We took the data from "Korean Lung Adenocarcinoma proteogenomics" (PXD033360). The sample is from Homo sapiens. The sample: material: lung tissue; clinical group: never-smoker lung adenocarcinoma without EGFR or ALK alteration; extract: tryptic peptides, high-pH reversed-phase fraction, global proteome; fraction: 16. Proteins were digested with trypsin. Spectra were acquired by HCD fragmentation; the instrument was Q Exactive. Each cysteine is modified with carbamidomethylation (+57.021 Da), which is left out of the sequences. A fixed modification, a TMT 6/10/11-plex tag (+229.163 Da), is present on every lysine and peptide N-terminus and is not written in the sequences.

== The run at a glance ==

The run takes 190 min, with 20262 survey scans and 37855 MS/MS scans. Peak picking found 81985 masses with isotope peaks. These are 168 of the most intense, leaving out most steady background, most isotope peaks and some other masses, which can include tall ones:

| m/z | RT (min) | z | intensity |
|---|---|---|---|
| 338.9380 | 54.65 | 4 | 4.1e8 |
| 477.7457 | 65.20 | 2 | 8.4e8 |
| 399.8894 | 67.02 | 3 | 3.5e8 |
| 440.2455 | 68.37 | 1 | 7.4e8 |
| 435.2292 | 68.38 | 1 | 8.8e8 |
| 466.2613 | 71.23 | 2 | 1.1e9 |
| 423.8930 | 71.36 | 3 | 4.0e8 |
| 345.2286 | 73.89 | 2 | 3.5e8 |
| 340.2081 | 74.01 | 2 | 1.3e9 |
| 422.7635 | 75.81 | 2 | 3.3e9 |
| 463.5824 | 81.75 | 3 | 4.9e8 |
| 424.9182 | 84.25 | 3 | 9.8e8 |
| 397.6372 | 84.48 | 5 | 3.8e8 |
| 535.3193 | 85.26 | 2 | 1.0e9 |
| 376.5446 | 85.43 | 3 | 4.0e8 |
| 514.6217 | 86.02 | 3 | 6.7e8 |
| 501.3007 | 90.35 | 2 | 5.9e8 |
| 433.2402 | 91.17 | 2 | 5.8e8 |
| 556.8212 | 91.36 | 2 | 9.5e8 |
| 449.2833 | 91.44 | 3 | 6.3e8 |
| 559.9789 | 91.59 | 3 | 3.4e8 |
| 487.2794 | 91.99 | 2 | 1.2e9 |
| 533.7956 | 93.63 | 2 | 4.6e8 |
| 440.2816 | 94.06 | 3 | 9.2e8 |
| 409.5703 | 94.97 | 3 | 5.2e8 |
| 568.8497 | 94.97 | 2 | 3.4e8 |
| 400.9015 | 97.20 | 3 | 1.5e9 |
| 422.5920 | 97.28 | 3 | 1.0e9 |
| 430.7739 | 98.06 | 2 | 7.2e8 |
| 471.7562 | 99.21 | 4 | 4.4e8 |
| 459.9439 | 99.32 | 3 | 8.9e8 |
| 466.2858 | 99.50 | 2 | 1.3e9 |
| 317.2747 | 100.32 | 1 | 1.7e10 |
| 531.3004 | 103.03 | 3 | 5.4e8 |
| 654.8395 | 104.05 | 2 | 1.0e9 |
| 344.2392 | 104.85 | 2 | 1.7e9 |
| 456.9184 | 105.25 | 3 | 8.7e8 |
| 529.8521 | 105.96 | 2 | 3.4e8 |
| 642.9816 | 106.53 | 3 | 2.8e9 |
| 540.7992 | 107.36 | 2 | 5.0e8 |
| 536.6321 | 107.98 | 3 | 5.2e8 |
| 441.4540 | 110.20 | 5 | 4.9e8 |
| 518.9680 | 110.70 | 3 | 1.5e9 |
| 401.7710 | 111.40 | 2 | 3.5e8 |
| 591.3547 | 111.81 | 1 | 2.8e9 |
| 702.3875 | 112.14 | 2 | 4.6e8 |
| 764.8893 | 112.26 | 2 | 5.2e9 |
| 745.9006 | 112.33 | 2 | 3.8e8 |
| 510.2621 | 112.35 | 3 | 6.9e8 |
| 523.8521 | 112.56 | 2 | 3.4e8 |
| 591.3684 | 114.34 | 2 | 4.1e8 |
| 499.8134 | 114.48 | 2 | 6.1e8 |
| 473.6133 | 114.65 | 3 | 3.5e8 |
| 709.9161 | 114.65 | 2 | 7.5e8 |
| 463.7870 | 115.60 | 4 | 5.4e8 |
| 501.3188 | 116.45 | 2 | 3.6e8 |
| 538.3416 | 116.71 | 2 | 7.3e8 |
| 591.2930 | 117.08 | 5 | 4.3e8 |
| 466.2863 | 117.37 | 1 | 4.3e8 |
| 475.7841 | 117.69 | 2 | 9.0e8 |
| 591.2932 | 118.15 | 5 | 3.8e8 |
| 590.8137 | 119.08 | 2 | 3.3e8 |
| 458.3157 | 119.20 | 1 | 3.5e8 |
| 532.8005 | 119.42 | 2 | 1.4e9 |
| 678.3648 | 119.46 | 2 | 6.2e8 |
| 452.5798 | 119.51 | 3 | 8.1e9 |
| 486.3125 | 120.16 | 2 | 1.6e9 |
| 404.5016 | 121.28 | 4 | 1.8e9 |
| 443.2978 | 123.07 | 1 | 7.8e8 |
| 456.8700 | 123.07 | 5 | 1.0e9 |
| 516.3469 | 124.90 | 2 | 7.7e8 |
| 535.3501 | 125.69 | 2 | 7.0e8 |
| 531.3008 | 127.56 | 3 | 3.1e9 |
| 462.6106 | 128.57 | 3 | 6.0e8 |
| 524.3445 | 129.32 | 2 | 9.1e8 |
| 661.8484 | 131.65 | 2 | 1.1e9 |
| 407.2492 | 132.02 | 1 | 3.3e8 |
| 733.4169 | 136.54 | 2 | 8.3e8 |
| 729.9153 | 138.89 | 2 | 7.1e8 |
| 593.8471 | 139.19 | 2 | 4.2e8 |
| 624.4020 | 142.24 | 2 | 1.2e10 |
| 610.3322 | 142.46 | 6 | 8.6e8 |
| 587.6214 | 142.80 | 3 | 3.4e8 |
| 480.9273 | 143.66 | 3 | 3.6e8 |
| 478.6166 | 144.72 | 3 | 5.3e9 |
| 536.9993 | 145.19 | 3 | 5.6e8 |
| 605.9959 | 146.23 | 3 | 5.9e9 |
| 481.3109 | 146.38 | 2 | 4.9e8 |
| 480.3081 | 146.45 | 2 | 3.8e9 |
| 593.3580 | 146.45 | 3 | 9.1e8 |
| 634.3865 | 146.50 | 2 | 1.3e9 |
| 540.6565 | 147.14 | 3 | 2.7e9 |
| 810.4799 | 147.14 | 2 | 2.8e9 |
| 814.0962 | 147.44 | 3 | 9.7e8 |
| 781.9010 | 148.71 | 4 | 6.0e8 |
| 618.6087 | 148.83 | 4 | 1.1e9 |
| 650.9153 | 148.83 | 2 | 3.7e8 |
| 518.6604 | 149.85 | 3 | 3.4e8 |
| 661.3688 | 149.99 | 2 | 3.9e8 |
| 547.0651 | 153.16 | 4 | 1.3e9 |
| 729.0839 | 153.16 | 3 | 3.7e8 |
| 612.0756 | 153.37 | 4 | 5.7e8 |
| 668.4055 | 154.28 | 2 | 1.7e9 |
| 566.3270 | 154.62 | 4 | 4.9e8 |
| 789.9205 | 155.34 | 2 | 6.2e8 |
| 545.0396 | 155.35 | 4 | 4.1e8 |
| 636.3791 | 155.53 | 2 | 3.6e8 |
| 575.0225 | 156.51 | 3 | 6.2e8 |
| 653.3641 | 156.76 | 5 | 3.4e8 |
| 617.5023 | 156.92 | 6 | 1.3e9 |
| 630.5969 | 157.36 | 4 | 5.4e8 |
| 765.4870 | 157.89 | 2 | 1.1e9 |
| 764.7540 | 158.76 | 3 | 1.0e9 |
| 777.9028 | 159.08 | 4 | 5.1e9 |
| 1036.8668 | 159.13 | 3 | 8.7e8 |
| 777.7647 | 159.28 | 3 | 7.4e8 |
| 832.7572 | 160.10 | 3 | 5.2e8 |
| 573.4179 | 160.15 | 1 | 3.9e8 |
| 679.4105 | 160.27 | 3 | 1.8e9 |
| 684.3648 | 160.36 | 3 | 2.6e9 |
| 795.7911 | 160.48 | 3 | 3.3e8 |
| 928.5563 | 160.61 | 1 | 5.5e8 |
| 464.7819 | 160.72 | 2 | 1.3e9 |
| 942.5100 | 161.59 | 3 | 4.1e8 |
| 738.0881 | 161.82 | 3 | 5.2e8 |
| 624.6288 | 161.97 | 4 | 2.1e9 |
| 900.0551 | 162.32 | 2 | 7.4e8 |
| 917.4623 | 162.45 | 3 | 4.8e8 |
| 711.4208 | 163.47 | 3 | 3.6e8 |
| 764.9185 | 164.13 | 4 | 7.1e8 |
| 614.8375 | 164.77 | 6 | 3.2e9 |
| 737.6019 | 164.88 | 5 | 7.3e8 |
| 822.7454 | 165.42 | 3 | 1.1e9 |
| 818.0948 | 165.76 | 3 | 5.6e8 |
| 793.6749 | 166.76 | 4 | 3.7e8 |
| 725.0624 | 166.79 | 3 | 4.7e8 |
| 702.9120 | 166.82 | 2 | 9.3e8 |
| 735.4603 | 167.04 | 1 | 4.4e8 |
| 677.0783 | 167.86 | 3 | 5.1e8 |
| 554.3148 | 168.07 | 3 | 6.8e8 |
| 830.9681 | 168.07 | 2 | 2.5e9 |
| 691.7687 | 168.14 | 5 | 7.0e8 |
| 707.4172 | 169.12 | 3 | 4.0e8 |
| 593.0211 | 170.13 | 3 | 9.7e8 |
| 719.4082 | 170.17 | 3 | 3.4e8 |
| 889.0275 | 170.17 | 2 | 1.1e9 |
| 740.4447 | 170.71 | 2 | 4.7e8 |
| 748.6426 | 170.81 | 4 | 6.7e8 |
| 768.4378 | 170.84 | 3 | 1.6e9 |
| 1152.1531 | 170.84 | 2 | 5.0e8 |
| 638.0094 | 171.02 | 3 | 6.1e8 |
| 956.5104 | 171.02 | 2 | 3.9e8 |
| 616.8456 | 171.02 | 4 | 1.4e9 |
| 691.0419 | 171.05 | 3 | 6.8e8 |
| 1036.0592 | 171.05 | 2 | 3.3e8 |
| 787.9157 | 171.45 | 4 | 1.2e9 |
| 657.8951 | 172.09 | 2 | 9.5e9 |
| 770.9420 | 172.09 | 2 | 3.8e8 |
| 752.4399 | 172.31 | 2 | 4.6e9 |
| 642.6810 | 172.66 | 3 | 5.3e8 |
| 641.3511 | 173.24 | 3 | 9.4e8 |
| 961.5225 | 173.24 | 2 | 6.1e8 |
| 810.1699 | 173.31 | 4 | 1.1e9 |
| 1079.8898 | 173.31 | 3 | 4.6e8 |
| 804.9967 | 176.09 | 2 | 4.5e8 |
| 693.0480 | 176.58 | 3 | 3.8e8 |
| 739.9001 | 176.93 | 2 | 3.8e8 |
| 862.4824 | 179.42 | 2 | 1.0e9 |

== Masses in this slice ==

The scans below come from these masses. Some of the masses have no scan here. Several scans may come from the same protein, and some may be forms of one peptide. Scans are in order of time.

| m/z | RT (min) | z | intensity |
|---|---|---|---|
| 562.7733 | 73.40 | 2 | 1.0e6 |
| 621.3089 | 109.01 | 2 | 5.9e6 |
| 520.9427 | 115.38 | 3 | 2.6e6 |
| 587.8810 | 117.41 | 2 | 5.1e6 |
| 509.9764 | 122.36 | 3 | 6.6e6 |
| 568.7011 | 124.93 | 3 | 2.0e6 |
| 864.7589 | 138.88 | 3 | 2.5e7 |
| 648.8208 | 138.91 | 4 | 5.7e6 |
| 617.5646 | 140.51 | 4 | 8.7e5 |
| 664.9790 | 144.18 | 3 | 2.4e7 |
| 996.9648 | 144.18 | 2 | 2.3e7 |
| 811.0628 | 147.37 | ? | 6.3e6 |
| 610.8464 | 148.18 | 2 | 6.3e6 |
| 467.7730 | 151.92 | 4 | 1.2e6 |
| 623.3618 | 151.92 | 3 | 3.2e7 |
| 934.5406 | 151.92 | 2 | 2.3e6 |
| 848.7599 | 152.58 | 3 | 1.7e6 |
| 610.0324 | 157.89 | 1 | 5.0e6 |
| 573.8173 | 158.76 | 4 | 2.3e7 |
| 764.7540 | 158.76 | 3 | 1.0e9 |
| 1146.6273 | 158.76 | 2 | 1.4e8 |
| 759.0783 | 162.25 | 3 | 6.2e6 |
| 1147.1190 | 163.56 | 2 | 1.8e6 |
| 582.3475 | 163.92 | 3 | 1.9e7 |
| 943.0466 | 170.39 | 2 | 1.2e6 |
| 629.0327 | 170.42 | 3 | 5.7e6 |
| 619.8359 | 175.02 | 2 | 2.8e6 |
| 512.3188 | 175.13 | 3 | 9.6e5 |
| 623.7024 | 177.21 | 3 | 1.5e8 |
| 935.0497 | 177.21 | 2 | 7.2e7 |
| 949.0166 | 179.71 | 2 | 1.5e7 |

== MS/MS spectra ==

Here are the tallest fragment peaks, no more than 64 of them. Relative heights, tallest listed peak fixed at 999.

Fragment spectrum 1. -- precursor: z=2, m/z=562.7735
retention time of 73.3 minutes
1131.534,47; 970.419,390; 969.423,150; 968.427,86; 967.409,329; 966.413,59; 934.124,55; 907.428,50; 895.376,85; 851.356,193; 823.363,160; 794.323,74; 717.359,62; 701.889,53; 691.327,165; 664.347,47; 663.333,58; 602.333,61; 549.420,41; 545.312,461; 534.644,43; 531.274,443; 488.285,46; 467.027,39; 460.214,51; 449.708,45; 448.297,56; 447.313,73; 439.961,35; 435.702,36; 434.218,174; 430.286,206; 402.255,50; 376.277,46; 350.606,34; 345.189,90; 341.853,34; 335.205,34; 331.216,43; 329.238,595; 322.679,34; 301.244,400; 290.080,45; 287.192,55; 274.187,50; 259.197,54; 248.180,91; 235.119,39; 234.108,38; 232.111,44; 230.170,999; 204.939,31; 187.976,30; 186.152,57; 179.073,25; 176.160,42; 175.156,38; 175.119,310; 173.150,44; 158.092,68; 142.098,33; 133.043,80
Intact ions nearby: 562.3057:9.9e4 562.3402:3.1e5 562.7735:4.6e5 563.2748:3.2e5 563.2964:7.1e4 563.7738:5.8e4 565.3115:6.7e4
Peptide call: TACECVR
Estimated probability: 95%
Other possibilities: none in contention
Marked peaks: tag ion (230.170), y1 (175.119), b5 (851.356), y3 (434.218), b4 (691.327), a5 (823.363), C(cam) immonium (133.043), y6 (794.323), y1-NH3 (158.092), a4 (663.333), y2 (274.187), b2 (402.255), b1 (331.216)

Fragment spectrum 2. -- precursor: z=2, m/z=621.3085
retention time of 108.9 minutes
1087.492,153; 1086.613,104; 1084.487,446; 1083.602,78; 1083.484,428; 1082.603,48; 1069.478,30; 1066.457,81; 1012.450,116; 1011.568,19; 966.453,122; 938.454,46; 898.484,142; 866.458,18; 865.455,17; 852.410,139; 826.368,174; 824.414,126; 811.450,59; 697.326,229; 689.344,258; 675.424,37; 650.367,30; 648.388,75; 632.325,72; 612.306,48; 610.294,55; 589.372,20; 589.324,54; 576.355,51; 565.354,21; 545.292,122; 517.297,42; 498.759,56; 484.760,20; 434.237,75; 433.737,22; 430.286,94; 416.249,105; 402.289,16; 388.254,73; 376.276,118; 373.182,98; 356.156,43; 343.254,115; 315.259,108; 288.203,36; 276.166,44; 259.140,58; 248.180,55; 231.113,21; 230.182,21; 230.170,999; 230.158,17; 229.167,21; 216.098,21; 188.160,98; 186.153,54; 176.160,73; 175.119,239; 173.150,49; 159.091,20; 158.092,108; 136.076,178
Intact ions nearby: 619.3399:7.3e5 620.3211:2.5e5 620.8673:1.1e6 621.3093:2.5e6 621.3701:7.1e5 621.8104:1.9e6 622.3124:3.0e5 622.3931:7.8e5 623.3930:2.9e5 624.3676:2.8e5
Peptide call: WESGYNTR
Estimated probability: 99%
Other possibilities: none in contention
Marked peaks: tag ion (230.170), b4 (689.344), y1 (175.119), y6 (697.326), Y immonium (136.076), y7 (826.368), b5 (852.410), a5 (824.414), b2 (545.292), b6 (966.453), y1-NH3 (158.092), b1 (416.249), y3-NH3 (373.182), a1 (388.254), b3 (632.325), y2-NH3 (259.140), y5 (610.294), prec-H2O 2+ (612.306), a6 (938.454), y2 (276.166), a2 (517.297), W immonium (159.091)

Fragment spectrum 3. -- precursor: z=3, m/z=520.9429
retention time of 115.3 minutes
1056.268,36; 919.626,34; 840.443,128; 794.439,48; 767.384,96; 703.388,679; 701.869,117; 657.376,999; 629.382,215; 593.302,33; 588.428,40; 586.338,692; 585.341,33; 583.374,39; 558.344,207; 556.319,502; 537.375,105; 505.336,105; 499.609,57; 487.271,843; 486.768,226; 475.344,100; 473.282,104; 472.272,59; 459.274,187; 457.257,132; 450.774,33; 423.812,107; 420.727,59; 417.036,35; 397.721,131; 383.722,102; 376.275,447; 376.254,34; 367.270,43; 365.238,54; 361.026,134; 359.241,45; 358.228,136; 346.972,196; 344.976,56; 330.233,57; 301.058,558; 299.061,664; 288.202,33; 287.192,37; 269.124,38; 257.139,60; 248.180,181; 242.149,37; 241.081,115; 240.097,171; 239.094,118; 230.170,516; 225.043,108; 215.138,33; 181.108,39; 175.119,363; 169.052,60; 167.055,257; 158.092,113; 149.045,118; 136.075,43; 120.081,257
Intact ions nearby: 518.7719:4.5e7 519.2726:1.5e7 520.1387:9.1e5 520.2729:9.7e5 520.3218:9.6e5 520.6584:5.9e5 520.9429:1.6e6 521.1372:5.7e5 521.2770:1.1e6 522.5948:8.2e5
Peptide call: GAEVAHFM(ox)NALR
Estimated probability: 99%
Other possibilities: none in contention
Marked peaks: b5 (657.376), b3 (487.271), b4 (586.338), y6-CH4SO (703.388), tag ion (230.170), y5-CH4SO (556.319), y1 (175.119), F immonium (120.081), a5 (629.382), a4 (558.344), a3 (459.274), b2 (358.228), b6 2+ (397.721), y7-CH4SO (840.443), y1-NH3 (158.092), y4 (473.282), y6 (767.384), a2 (330.233), prec-CH4SO 3+ (499.609), b6 (794.439), y3 (359.241), b1 (287.192), y2 (288.202)

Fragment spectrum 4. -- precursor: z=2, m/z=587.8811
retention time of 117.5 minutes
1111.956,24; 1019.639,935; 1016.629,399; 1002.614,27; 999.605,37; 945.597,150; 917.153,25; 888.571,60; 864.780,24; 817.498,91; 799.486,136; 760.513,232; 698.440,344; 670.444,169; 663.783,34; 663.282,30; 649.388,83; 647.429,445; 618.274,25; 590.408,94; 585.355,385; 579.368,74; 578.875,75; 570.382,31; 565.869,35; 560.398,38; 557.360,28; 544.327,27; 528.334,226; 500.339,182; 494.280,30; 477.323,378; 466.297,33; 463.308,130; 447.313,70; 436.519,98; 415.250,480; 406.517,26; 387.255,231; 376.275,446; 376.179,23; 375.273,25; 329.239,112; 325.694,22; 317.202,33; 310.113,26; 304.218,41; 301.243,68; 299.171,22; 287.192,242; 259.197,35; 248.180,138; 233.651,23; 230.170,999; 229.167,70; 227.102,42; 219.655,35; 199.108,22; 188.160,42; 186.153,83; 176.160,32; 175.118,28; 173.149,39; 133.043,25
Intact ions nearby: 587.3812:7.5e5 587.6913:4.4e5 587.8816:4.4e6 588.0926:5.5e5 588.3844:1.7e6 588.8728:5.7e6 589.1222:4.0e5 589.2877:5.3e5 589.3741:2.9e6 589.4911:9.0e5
Peptide call: GQLGITK
Estimated probability: 99%
Other possibilities: none in contention
Marked peaks: tag ion (230.170), b2 (415.250), y1 (376.275), y4 (647.429), b4 (585.355), y2 (477.323), b5 (698.440), b1 (287.192), y5 (760.513), a2 (387.255), b3 (528.334), a3 (500.339), a5 (670.444), b6 (799.486), y3 (590.408), prec-H2O 2+ (578.875), prec-NH3 2+ (579.368), y6 (888.571), a1 (259.197), a4 (557.360), int. QLG (299.171)

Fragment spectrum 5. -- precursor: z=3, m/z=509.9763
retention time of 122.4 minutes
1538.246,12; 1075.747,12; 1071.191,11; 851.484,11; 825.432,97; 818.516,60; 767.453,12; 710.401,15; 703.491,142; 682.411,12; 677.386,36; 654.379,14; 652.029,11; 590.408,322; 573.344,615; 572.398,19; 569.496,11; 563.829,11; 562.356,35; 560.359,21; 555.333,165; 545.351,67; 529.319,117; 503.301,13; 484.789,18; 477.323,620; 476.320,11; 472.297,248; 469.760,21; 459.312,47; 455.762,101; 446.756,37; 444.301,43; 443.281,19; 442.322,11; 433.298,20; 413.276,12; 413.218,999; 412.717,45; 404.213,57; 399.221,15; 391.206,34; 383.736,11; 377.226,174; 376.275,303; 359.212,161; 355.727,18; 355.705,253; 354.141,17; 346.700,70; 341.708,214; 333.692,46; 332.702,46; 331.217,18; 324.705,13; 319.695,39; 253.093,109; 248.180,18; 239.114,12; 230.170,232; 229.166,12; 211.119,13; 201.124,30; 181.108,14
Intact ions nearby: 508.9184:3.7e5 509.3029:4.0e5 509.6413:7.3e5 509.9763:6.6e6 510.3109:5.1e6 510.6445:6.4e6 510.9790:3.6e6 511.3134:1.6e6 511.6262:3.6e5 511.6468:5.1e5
Peptide call: ELTHDIITK
Estimated probability: 99%
Other possibilities: none in contention
Marked peaks: b5 2+ (413.218), y2 (477.323), b3 (573.344), y3 (590.408), y1 (376.275), b4 2+ (355.705), b2 (472.297), tag ion (230.170), b3-H2O (555.333), b1 (359.212), y4 (703.491), int. HD (253.093), b5 (825.432), b4-H2O 2+ (346.700), a3 (545.351), y5 (818.516), b5-H2O 2+ (404.213), y2-H2O (459.312), a2 (444.301), b6 2+ (469.760), y3-H2O (572.398), a1 (331.217), int. THD (354.141), b4 (710.401), int. TH-CO (211.119), a4 (682.411), int. TH (239.114)

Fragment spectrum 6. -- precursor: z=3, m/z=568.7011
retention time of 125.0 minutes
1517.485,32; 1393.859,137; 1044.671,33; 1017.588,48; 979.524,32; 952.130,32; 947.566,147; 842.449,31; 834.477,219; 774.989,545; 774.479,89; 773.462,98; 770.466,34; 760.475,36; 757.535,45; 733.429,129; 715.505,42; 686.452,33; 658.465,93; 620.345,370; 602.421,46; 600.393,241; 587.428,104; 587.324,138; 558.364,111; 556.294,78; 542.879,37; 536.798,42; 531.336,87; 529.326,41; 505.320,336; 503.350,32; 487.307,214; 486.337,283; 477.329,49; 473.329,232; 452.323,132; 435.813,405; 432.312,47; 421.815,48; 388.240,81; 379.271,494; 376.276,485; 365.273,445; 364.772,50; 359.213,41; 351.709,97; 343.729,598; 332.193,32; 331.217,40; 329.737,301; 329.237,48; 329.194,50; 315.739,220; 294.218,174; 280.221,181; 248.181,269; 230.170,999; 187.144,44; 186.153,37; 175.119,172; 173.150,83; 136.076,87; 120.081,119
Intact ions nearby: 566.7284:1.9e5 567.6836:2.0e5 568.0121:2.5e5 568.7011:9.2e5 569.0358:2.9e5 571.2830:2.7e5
Peptide call: KAVLTIDEK
Estimated probability: 99%
Other possibilities: none in contention
Marked peaks: tag ion (230.170), b3 2+ (379.271), y1 (376.276), b4 2+ (435.813), y3 (620.345), y2 (505.320), b2 2+ (329.737), b5 2+ (486.337), b7 2+ (600.393), y5 (834.477), y2-H2O (487.307), b1 2+ (294.218), y6 (947.566), y4 (733.429), b1 (587.428), b2 (658.465), b5-H2O 2+ (477.329), b3 (757.535), b6 2+ (542.879)

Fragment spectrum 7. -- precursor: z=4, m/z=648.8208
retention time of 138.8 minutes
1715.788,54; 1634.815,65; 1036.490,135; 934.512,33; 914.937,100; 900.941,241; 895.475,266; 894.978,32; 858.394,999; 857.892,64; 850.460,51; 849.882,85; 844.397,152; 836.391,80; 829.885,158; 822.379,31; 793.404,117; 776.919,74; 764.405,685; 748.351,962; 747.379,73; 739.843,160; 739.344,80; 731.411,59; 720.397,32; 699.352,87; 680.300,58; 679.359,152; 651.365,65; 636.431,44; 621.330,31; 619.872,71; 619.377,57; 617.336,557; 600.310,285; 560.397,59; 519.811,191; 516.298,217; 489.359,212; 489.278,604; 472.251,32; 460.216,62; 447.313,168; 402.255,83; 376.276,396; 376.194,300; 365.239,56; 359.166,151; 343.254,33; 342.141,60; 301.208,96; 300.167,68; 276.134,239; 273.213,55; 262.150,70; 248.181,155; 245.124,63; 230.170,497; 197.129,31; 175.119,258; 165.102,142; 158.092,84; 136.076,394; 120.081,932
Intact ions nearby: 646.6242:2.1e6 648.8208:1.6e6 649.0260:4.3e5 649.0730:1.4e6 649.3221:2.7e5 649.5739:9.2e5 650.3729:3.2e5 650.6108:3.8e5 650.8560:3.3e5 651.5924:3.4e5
Peptide call: ATNYNAGDRSTDYGIFQINSR
Estimated probability: 99%
Other possibilities: none in contention
Marked peaks: b14 2+ (858.394), b12 2+ (748.351), F immonium (120.081), y6 (764.405), y4 (489.278), y5 (617.336), tag ion (230.170), Y immonium (136.076), y3 (376.194), y5-NH3 (600.310), y1 (175.119), int. FQ (276.134), b3 (516.298), b12-NH3 2+ (739.843), b13 2+ (829.885), b4 (679.359), y3-NH3 (359.166), b8 (1036.490), b5 (793.404), b15 2+ (914.937), b1 (301.208), b14-NH3 2+ (849.882), y1-NH3 (158.092), b2 (402.255), b12-H2O 2+ (739.344), y6-NH3 (747.379), y2 (262.150), y5-H2O 2+ (300.167), a4 (651.365), y2-NH3 (245.124), int. DRST (460.216), a1 (273.213), b14 (1715.788), y8 (934.512), y4-NH3 (472.251)

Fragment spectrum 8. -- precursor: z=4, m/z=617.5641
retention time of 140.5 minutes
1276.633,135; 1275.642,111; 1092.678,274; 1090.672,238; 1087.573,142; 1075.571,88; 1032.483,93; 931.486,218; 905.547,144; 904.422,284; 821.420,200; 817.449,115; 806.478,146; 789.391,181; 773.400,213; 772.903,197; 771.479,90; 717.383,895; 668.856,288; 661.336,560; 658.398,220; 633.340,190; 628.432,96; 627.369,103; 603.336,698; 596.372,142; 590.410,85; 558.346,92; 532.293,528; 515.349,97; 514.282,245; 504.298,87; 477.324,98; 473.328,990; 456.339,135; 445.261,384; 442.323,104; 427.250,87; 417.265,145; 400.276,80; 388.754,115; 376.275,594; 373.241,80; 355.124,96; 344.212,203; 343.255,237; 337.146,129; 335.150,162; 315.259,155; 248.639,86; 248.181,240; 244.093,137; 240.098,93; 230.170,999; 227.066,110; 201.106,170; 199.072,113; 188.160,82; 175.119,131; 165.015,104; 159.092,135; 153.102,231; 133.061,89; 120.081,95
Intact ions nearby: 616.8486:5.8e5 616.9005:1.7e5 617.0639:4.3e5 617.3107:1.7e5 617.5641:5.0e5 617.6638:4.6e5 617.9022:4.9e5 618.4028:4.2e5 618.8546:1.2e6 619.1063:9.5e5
Peptide call: NTSEQDQPMGGWEMIRK at M+2
Estimated probability: 99%
Other possibilities: none in contention
Marked peaks: tag ion (230.170), y10 2+ (717.383), y8 2+ (603.336), y1 (376.275), b4 (661.336), b3 (532.293), b2 (445.261), y9 2+ (668.856), b6 (904.422), b3-H2O (514.282), y11-NH3 2+ iso1 (773.400), b1 (344.212), y11-NH3 2+ (772.903), a4 (633.340), b5 (789.391), a2 (417.265), y5 (905.547), int. QD (244.093), W immonium (159.092), y4 2+ (388.754), y2-NH3 (515.349), y3-NH3 (628.432), b7 (1032.483), a3 (504.298), b2-H2O (427.250)

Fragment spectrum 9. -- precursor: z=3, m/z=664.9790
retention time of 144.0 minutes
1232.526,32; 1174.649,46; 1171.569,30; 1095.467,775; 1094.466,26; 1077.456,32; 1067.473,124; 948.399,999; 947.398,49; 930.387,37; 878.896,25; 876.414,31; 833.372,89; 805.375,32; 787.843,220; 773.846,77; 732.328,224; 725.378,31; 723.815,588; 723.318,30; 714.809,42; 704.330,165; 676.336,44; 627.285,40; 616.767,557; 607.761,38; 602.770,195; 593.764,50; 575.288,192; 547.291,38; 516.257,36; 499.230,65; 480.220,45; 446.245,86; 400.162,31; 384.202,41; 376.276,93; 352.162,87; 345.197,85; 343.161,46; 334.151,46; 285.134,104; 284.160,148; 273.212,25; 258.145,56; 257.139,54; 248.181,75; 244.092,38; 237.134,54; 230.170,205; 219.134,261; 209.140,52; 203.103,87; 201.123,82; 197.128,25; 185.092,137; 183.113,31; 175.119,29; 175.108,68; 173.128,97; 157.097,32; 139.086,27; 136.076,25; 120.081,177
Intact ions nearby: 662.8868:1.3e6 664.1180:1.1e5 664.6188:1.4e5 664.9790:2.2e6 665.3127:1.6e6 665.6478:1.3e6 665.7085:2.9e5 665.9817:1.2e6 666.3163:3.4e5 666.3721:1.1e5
Peptide call: DTEEEDFHVDQVTTV
Estimated probability: 99%
Other possibilities: none in contention
Marked peaks: b6 (948.399), b7 (1095.467), b10 2+ (723.815), b8 2+ (616.767), y2 (219.134), b11 2+ (787.843), tag ion (230.170), b3 (575.288), F immonium (120.081), b4 (704.330), int. TT-H2O (185.092), a7 (1067.473), int. FH (285.134), b5 (833.372), int. HVD (352.162), int. TT (203.103), b2 (446.245), b1 (345.197), y2-H2O (201.123), int. TT-CO (175.108), int. DFHV (499.230), int. HV (237.134), int. FH-CO (257.139), int. HV-CO (209.140), int. VDQ (343.161), int. HVDQ (480.220), a4 (676.336), b10-H2O 2+ (714.809), int. FHV (384.202), int. DQ (244.092), a3 (547.291), b8-H2O 2+ (607.761), b6-H2O (930.387), b8 (1232.526), a5 (805.375), b7-H2O (1077.456), int. DFH (400.162), b13-H2O 2+ (878.896)

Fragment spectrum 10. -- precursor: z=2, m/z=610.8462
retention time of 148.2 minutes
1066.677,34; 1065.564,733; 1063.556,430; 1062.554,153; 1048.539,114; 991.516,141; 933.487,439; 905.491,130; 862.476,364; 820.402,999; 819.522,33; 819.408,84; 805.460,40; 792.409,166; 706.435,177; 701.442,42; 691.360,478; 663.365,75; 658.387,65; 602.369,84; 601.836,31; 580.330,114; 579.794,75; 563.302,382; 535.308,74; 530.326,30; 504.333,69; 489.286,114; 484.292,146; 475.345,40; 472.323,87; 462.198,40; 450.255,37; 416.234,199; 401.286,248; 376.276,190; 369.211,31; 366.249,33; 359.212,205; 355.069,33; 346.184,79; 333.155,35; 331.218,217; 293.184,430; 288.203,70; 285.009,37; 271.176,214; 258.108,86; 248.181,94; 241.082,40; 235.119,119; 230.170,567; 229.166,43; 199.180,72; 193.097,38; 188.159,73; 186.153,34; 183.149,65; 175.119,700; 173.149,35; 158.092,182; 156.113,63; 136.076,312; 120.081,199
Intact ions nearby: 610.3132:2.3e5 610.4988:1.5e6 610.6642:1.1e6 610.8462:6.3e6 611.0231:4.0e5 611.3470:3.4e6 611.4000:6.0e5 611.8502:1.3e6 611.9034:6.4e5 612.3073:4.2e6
Peptide call: EGFQELLR
Estimated probability: 99%
Other possibilities: none in contention
Marked peaks: b5 (820.402), y1 (175.119), tag ion (230.170), b4 (691.360), b6 (933.487), b3 (563.302), y7 (862.476), y3 (401.286), a1 (331.218), y2-NH3 (271.176), b1 (359.212), F immonium (120.081), b2 (416.234), y1-NH3 (158.092), a5 (792.409), a6 (905.491), int. QE (258.108), a4 (663.365), a3 (535.308), y2 (288.203), y5 (658.387), int. GFQE (462.198), y6 (805.460), int. GFQ (333.155), prec-H2O 2+ (601.836), y4 (530.326)

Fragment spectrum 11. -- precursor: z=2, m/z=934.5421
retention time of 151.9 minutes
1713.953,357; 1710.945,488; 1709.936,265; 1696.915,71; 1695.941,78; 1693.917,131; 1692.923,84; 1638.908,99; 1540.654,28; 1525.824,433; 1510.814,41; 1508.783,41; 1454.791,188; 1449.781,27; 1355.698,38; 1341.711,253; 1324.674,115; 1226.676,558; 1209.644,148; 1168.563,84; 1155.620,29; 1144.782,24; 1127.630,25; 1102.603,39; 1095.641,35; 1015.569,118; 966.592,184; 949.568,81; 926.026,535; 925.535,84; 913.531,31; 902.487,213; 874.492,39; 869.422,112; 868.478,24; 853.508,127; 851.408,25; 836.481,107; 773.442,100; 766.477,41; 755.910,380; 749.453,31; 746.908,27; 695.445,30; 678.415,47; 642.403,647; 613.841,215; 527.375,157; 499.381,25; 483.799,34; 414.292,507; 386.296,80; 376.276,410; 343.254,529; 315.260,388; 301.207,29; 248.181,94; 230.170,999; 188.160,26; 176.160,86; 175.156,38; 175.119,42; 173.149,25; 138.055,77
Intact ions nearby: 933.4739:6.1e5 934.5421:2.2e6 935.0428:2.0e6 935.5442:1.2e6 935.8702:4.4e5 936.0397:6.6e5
Peptide call: LALDMEISAYRK
Estimated probability: 99%
Other possibilities: none in contention
Marked peaks: tag ion (230.170), b4 (642.403), y8 (1226.676), prec-NH3 2+ (926.026), b1 (343.254), b2 (414.292), y11 (1525.824), y1 (376.276), a1 (315.260), y9 (1341.711), y8 2+ (613.841), b6 (902.487), y10 (1454.791), y6 (966.592), b3 (527.375), y8-NH3 (1209.644), y5 (853.508), b7 (1015.569), y9-NH3 (1324.674), y5-NH3 (836.481), b5 (773.442), prec-H2O 2+ (925.535), y6-NH3 (949.568), a2 (386.296), y3-NH3 (678.415), y4 (766.477), a6 (874.492), b8 (1102.603), y7 (1095.641), y6 2+ (483.799), y4-NH3 (749.453), y3 (695.445), b9-H2O (1155.620), b11 2+ (746.908), a3 (499.381)

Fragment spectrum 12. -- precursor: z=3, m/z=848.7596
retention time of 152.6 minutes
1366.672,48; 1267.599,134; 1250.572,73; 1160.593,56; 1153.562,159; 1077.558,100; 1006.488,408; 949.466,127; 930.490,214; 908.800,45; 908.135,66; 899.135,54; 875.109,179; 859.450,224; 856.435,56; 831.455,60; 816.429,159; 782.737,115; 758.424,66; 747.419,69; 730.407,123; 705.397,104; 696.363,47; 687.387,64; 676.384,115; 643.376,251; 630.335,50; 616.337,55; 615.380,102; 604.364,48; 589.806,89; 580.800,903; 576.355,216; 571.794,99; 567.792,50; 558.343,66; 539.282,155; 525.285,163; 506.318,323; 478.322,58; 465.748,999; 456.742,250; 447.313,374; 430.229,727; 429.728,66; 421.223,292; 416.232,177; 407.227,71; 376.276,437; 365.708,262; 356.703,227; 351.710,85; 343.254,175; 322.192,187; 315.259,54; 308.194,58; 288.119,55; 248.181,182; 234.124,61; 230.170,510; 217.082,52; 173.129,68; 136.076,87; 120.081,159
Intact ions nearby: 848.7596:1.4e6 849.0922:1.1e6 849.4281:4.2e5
Peptide call: LYHSEAFTVNFGDT(fo)EEAK
Estimated probability: 90%
Other possibilities: none in contention
Marked peaks: b6 2+ (465.748), b8-H2O 2+ (580.800), b5 2+ (430.229), tag ion (230.170), y1 (376.276), y7 (1006.488), y2 (447.313), b2 (506.318), b5-H2O 2+ (421.223), b4 2+ (365.708), b3 (643.376), b6-H2O 2+ (456.742), b4-H2O 2+ (356.703), b5 (859.450), y3 (576.355), b6 (930.490), b3 2+ (322.192), b1 (343.254), F immonium (120.081), y5-H2O (816.429), y8 (1153.562), b7 2+ (539.282), y9 (1267.599), y6 (949.466), b4 (730.407), y4 (705.397), a3 (615.380), b7 (1077.558), b8 2+ (589.806), Y immonium (136.076), y9-NH3 (1250.572), y3-H2O (558.343), y4-H2O (687.387), a5 (831.455), a2 (478.322), b8-H2O (1160.593), int. SEA (288.119), a1 (315.259), int. SE (217.082), b9-H2O 2+ (630.335), y10 (1366.672), b10 2+ (696.363)

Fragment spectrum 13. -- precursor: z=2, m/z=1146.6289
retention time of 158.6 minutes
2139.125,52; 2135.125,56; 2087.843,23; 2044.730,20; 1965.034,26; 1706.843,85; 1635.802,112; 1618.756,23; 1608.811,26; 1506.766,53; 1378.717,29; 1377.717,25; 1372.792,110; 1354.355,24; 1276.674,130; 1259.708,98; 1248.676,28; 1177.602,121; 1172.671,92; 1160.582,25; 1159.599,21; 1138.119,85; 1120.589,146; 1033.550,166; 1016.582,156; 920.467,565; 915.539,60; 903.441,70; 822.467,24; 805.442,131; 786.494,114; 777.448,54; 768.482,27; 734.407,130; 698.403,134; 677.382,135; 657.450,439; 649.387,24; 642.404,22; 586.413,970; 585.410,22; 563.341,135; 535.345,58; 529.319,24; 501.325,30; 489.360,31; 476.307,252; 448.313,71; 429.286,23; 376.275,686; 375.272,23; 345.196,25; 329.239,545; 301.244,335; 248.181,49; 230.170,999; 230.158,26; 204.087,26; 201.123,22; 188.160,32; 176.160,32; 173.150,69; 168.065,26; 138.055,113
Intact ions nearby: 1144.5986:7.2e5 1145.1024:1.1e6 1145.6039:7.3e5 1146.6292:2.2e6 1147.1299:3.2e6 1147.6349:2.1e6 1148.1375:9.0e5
Peptide call: VFSNGADLSGVTEEAPLK
Estimated probability: 99%
Other possibilities: none in contention
Marked peaks: tag ion (230.170), y3 (586.413), y1 (376.275), b7 (920.467), b1 (329.239), y4 (657.450), a1 (301.244), b2 (476.307), b8 (1033.550), y7 (1016.582), b9 (1120.589), b4 (677.382), b3 (563.341), b6 (805.442), b5 (734.407), b11 (1276.674), b10 (1177.602), y5 (786.494), b14 (1635.802), y11 (1372.792), y10 (1259.708), y9 (1172.671), b15 (1706.843), prec-NH3 2+ (1138.119), a2 (448.313), b7-NH3 (903.441), y6 (915.539), a3 (535.345), a6 (777.448), b13 (1506.766), y2 (489.360), b12 iso1 (1378.717), a11 (1248.676), y5-H2O (768.482), b10-NH3 (1160.582), b12 (1377.717), a4 (649.387), int. LS (201.123), b10-H2O (1159.599)

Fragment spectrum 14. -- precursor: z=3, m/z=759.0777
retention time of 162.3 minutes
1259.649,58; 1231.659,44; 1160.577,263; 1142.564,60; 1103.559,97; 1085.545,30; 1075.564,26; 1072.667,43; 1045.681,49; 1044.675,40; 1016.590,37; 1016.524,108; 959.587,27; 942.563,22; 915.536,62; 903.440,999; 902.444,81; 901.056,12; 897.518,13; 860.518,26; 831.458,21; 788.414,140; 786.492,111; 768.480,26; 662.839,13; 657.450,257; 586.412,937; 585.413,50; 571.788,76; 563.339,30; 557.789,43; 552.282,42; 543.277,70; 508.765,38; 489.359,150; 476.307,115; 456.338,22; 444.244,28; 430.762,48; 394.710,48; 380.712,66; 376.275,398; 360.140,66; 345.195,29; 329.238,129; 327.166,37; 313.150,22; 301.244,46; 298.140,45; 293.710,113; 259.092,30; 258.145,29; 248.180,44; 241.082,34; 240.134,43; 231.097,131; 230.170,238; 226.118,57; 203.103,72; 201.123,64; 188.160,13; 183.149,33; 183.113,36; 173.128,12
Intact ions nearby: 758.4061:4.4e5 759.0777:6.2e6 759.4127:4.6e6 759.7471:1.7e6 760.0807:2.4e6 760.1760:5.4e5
Relative to scan 13, this peptide measures about 17.03 Da lighter. Recurring here: that scan's b3, y1, y2, y3, y4, y5, y6 and y7. Moved by the same mass: that scan's b6 to 788.414, b7 to 903.440, b8 to 1016.524, b9 to 1103.559, b10 to 1160.577.
Peptide call: VFSN(-nh3)GADLSGVTEEAPLK
Estimated probability: 70%
Other possibilities: none in contention
Marked peaks: b7 (903.440), y3 (586.412), y1 (376.275), b10 (1160.577), y4 (657.450), tag ion (230.170), y2 (489.359), b6 (788.414), int. TE (231.097), b1 (329.238), b2 (476.307), y3 2+ (293.710), y5 (786.492), b8 (1016.524), b9 (1103.559), int. TE-CO (203.103), int. TEE (360.140), int. LS (201.123), y6 (915.536), b10-H2O (1142.564), b11 (1259.649), a1 (301.244), int. EAP (298.140), a11 (1231.659), int. LSG-H2O (240.134), y7 (1016.590), int. LS-H2O (183.113), int. EE-H2O (241.082), b3 (563.339), b9-H2O (1085.545), int. EE (259.092), int. LSG (258.145), y5-H2O (768.480), a9 (1075.564), y6-H2O (897.518), int. LS-CO (173.128)

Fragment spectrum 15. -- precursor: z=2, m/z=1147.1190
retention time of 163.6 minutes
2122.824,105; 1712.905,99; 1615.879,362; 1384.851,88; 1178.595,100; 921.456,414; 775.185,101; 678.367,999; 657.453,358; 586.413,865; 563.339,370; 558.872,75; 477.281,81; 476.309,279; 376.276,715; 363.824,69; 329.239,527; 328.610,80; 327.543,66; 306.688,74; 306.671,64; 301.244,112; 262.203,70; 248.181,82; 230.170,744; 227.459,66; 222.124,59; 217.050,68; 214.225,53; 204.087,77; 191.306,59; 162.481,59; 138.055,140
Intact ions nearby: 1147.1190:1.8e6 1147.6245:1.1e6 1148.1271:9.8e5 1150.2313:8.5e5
Relative to scan 13, the neutral mass is about 0.98 Da heavier. Shared peaks include scan 13's b1, b2, b3, y1, y3 and y4. Moved by the same mass: that scan's b4 to 678.367, b7 to 921.456, b10 to 1178.595.
Peptide call: VFSN(deam)GADLSGVTEEAPLK
Estimated probability: 99%
Other possibilities: none in contention
Marked peaks: b4 (678.367), y3 (586.413), tag ion (230.170), y1 (376.276), b1 (329.239), b7 (921.456), b3 (563.339), y14 (1615.879), y4 (657.453), b2 (476.309), a1 (301.244), b10 (1178.595), y15-H2O (1712.905)

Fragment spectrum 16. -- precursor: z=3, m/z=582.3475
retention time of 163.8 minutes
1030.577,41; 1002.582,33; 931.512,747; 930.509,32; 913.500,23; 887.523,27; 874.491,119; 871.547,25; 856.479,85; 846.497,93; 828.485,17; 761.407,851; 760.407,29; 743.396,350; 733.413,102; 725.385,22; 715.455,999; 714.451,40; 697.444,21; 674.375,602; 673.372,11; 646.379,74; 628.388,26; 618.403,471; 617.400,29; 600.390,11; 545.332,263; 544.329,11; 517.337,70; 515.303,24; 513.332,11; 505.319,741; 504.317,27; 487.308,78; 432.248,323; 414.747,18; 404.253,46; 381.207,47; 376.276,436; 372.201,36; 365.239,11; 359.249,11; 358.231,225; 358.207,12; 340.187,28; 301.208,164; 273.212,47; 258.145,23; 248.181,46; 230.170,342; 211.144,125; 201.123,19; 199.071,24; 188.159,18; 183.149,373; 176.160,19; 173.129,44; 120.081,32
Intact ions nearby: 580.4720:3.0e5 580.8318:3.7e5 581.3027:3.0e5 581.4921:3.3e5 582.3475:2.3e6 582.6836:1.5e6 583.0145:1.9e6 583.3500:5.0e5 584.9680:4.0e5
Peptide call: AMLESIGVPLEK
Estimated probability: 99%
Other possibilities: none in contention
Marked peaks: y4 (715.455), b5 (761.407), b7 (931.512), y2 (505.319), b4 (674.375), y3 (618.403), y1 (376.276), int. PL-CO (183.149), b5-H2O (743.396), tag ion (230.170), b2 (432.248), b3 (545.332), y4 2+ (358.231), b1 (301.208), int. PL (211.144), b6 (874.491), a5 (733.413), a6 (846.497), b6-H2O (856.479), y2-H2O (487.308), a4 (646.379), a3 (517.337), a1 (273.212), a2 (404.253), int. SI-CO (173.129), b8 (1030.577), a8 (1002.582), int. PLE (340.187), y6 (871.547), int. SIG (258.145), b7-H2O (913.500), y4-H2O (697.444), int. SI (201.123), y1-NH3 (359.249), y3-H2O (600.390)

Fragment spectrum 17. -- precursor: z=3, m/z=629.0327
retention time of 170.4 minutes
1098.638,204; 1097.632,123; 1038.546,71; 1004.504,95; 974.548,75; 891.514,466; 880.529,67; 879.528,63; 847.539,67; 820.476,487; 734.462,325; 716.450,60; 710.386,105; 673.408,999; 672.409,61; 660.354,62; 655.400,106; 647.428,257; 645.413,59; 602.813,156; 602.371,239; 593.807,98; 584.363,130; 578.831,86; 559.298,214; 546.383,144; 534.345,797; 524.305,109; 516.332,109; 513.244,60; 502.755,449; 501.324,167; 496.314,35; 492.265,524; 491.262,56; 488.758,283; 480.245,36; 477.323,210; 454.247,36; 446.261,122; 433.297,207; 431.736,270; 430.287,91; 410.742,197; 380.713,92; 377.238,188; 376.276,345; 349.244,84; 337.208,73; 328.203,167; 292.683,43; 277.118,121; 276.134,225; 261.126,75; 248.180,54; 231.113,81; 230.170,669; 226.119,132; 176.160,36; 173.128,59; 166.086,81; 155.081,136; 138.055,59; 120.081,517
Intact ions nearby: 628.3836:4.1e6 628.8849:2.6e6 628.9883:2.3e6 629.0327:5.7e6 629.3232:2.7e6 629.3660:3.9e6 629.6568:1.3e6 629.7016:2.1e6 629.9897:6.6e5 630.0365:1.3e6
Peptide call: SIATAFAM(ox)LSLGTK
Estimated probability: 99%
Other possibilities: none in contention
Marked peaks: b5 (673.408), y3 (534.345), tag ion (230.170), F immonium (120.081), b6 (820.476), b7 (891.514), y1 (376.276), y5 (734.462), y4 (647.428), b4 (602.371), y2 (477.323), b3 (501.324), b4-H2O (584.363), y8-H2O 2+ (524.305), y3-H2O (516.332), b5-H2O (655.400), b2 (430.287), int. M(ox)L (261.126), b8-CH4SO (974.548), b8 (1038.546), y6 (847.539), y5-H2O (716.450), a5 (645.413)

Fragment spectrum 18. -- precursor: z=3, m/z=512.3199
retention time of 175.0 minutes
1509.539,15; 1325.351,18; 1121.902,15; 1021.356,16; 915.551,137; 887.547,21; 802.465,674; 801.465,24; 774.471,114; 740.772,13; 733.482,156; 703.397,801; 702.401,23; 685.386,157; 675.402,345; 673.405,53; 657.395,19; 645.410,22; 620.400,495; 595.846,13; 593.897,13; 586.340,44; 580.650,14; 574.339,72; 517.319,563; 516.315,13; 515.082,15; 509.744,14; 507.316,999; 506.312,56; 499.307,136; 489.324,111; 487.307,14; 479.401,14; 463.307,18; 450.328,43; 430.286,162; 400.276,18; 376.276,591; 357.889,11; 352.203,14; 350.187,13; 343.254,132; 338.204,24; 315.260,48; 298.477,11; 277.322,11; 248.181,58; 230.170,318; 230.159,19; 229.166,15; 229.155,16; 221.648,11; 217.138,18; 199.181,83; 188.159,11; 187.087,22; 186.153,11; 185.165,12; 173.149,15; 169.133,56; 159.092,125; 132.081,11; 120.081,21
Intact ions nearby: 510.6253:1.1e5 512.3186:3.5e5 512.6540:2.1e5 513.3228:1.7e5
Peptide call: LSSWVLLMK
Estimated probability: 99%
Other possibilities: none in contention
Marked peaks: y2 (507.316), b4 (703.397), b5 (802.465), y1 (376.276), b3 (517.319), y3 (620.400), a4 (675.402), tag ion (230.170), b2 (430.286), b4-H2O (685.386), y4 (733.482), b6 (915.551), b3-H2O (499.307), b1 (343.254), W immonium (159.092), a5 (774.471), a3 (489.324), prec-H2O 3+ (506.312), a1 (315.260)

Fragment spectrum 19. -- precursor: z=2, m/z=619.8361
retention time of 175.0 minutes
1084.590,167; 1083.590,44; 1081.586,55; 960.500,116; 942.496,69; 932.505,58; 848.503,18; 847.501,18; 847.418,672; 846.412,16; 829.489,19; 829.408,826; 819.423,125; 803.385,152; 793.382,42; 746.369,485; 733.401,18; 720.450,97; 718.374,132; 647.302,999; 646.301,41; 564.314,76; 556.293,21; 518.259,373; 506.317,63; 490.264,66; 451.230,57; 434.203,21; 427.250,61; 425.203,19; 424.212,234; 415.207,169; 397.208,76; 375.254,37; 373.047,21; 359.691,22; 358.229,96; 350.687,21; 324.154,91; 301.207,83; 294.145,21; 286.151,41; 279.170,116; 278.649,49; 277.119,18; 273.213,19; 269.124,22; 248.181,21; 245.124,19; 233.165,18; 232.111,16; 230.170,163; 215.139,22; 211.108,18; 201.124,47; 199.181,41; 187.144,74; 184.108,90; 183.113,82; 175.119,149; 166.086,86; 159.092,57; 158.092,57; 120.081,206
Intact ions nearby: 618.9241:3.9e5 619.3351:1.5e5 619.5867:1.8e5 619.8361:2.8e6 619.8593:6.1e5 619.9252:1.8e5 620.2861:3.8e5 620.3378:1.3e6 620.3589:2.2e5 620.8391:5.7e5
Peptide call: AGCEVTILF
Estimated probability: 99%
Other possibilities: none in contention
Marked peaks: b4 (647.302), b6-H2O (829.408), b6 (847.418), b5 (746.369), b3 (518.259), F immonium (120.081), tag ion (230.170), a5 (718.374), a6 (819.423), b7 (960.500), y2 (279.170), b2 (358.229), y1 (166.086), b1 (301.207), int. VT-H2O (183.113), int. TI-CO (187.144), b7-H2O (942.496), a3 (490.264), a7 (932.505), int. VT (201.124), int. TI (215.139), a1 (273.213)

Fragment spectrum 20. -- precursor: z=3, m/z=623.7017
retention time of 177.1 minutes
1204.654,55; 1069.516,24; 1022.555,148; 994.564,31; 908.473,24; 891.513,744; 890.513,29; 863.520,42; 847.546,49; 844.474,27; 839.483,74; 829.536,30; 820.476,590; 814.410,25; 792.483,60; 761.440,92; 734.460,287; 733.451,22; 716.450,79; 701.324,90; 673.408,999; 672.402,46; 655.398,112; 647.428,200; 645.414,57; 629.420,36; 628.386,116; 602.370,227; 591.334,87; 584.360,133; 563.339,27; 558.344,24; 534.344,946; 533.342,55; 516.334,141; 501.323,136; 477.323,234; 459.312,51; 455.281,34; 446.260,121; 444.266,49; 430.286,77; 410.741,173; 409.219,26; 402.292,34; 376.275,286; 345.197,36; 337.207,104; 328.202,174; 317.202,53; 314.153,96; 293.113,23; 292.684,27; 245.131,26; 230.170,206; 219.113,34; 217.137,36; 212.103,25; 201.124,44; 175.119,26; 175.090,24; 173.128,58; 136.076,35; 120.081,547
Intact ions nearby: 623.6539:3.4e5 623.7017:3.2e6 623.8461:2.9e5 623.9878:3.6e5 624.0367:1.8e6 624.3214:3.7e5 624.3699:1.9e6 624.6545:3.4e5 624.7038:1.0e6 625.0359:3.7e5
Relative to scan 17, the neutral mass is about 15.99 Da lighter. Recurring here: scan 17's b6, b7, y1, y2, y3, y4, y5 and y6. Moved by the same mass: scan 17's b8 to 1022.555.
Peptide call: SIATAFAMLSLGTK
Estimated probability: 99%
Other possibilities: none in contention
Marked peaks: b5 (673.408), y3 (534.344), b7 (891.513), b6 (820.476), F immonium (120.081), y5 (734.460), y1 (376.275), y2 (477.323), b4 (602.370), tag ion (230.170), y4 (647.428), b8 (1022.555), y3-H2O (516.334), b3 (501.323), b4-H2O (584.360), b5-H2O (655.398), y5-H2O (716.450), b2 (430.286), a6 (792.483), int. LS-CO (173.128), a5 (645.414), b10-H2O (1204.654), b1 (317.202), y2-H2O (459.312), y6 (847.546), int. LS (201.124), a7 (863.520), int. ML-CO (217.137), y4-H2O (629.420), a2 (402.292), int. AF (219.113), a8 (994.564), y6-H2O (829.536), int. ML (245.131)

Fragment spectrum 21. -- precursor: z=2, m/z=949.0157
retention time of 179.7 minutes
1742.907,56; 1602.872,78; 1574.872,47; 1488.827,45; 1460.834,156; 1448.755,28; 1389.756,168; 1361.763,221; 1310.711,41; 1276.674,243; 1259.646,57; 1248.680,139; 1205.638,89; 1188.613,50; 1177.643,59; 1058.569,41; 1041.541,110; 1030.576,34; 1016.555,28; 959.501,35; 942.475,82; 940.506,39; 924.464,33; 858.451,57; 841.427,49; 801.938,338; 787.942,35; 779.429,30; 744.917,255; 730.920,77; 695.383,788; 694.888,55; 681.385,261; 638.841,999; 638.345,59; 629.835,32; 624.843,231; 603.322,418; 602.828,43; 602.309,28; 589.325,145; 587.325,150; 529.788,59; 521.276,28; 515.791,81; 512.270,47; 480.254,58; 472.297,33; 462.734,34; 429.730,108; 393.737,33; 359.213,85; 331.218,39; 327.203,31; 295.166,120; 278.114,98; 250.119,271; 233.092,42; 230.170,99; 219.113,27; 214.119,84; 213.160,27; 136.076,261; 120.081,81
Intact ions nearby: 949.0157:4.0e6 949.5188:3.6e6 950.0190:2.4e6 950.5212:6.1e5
Peptide call: ELDRDTVFALVNYI
Estimated probability: 99%
Other possibilities: none in contention
Marked peaks: b9 2+ (638.841), b10 2+ (695.383), b8 2+ (603.322), b12 2+ (801.938), int. NY-CO (250.119), Y immonium (136.076), b11 2+ (744.917), b9 (1276.674), a10 (1361.763), b10 (1389.756), a11 (1460.834), b3 (587.325), a9 (1248.680), y2 (295.166), b7-NH3 (1041.541), tag ion (230.170), int. NY (278.114), b8 (1205.638), b1 (359.213), int. VN (214.119), b6-NH3 (942.475), F immonium (120.081), b12 (1602.872), b7 2+ (529.788), a8 (1177.643), b9-NH3 (1259.646), b5 (858.451), b8-NH3 (1188.613), b5-NH3 (841.427), a12 (1574.872), b11 (1488.827), b7 (1058.569), y11 (1310.711), prec-NH3 2+ (940.506), a1 (331.218), b6 (959.501), a7 (1030.576), b2 (472.297), b9-H2O 2+ (629.835), int. LVN (327.203), b7-NH3 2+ (521.276), int. FA (219.113), int. LV (213.160)

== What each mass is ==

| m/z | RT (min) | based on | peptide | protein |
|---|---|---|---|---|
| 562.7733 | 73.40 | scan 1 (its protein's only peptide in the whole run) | TACECVR | HPS5 (rests on one peptide) |
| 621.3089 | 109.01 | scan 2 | WESGYNTR | LYZ |
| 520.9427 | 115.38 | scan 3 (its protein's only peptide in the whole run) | GAEVAHFM(ox)NALR | NT5E (rests on one peptide) |
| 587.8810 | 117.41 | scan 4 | GQLGITK | SERPINA1 |
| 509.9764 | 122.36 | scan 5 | ELTHDIITK | SERPINA1 |
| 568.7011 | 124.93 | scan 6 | KAVLTIDEK | SERPINA1 |
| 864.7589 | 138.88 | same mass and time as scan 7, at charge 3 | ATNYNAGDRSTDYGIFQINSR | LYZ |
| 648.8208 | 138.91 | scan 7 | ATNYNAGDRSTDYGIFQINSR | LYZ |
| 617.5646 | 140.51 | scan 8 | NTSEQDQPMGGWEMIRK at M+2 | LMNB1 |
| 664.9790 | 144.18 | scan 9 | DTEEEDFHVDQVTTV | SERPINA1 |
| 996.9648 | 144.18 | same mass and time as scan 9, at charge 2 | DTEEEDFHVDQVTTV | SERPINA1 |
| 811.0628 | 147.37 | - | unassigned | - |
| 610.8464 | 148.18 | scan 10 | EGFQELLR | SERPINA1 |
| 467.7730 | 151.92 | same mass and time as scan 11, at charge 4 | LALDMEISAYRK | LMNB1 |
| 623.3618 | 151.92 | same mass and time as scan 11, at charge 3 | LALDMEISAYRK | LMNB1 |
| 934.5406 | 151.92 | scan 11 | LALDMEISAYRK | LMNB1 |
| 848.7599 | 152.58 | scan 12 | LYHSEAFTVNFGDT(fo)EEAK | SERPINA1 |
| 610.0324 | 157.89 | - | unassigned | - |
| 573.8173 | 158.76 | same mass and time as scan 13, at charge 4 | VFSNGADLSGVTEEAPLK | SERPINA1 |
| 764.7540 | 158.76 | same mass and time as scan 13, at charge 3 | VFSNGADLSGVTEEAPLK | SERPINA1 |
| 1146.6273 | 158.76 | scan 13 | VFSNGADLSGVTEEAPLK | SERPINA1 |
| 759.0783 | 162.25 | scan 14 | VFSN(-nh3)GADLSGVTEEAPLK (uncertain) | SERPINA1, if the peptide is right |
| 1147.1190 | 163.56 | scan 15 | VFSN(deam)GADLSGVTEEAPLK | SERPINA1 |
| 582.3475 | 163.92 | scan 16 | AMLESIGVPLEK | YARS1 |
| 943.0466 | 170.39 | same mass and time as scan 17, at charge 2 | SIATAFAM(ox)LSLGTK | SERPINA1 |
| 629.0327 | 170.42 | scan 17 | SIATAFAM(ox)LSLGTK | SERPINA1 |
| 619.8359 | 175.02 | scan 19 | AGCEVTILF | YARS1 |
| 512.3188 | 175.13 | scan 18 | LSSWVLLMK | SERPINA1 |
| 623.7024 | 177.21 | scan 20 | SIATAFAMLSLGTK | SERPINA1 |
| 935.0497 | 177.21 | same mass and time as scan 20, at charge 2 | SIATAFAMLSLGTK | SERPINA1 |
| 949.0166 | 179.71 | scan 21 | ELDRDTVFALVNYI | SERPINA1 |

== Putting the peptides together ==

- Scans 2 and 7: 2 peptides of Lysozyme C (LYZ, P61626). These scans cover residues 52-80 of its 148 residues.
- Scans 4, 5, 6, 9, 10, 12, 13, 15, 17, 18, 20 and 21: 10 peptides of Alpha-1-antitrypsin (SERPINA1, P01009). These scans cover residues 80-93, 118-125, 161-178, 199-212, 226-240, 259-267, 290-298, 328-352 and 359-367 of its 418 residues. Scan 14 may belong here too.
- Scans 8 and 11: 2 peptides of Lamin-B1 (LMNB1, P20700). These scans cover residues 368-379 and 458-474 of its 586 residues.
- Scans 16 and 19: 2 peptides of Tyrosine--tRNA ligase, cytoplasmic (YARS1, P54577). These scans cover residues 65-73 and 103-114 of its 528 residues.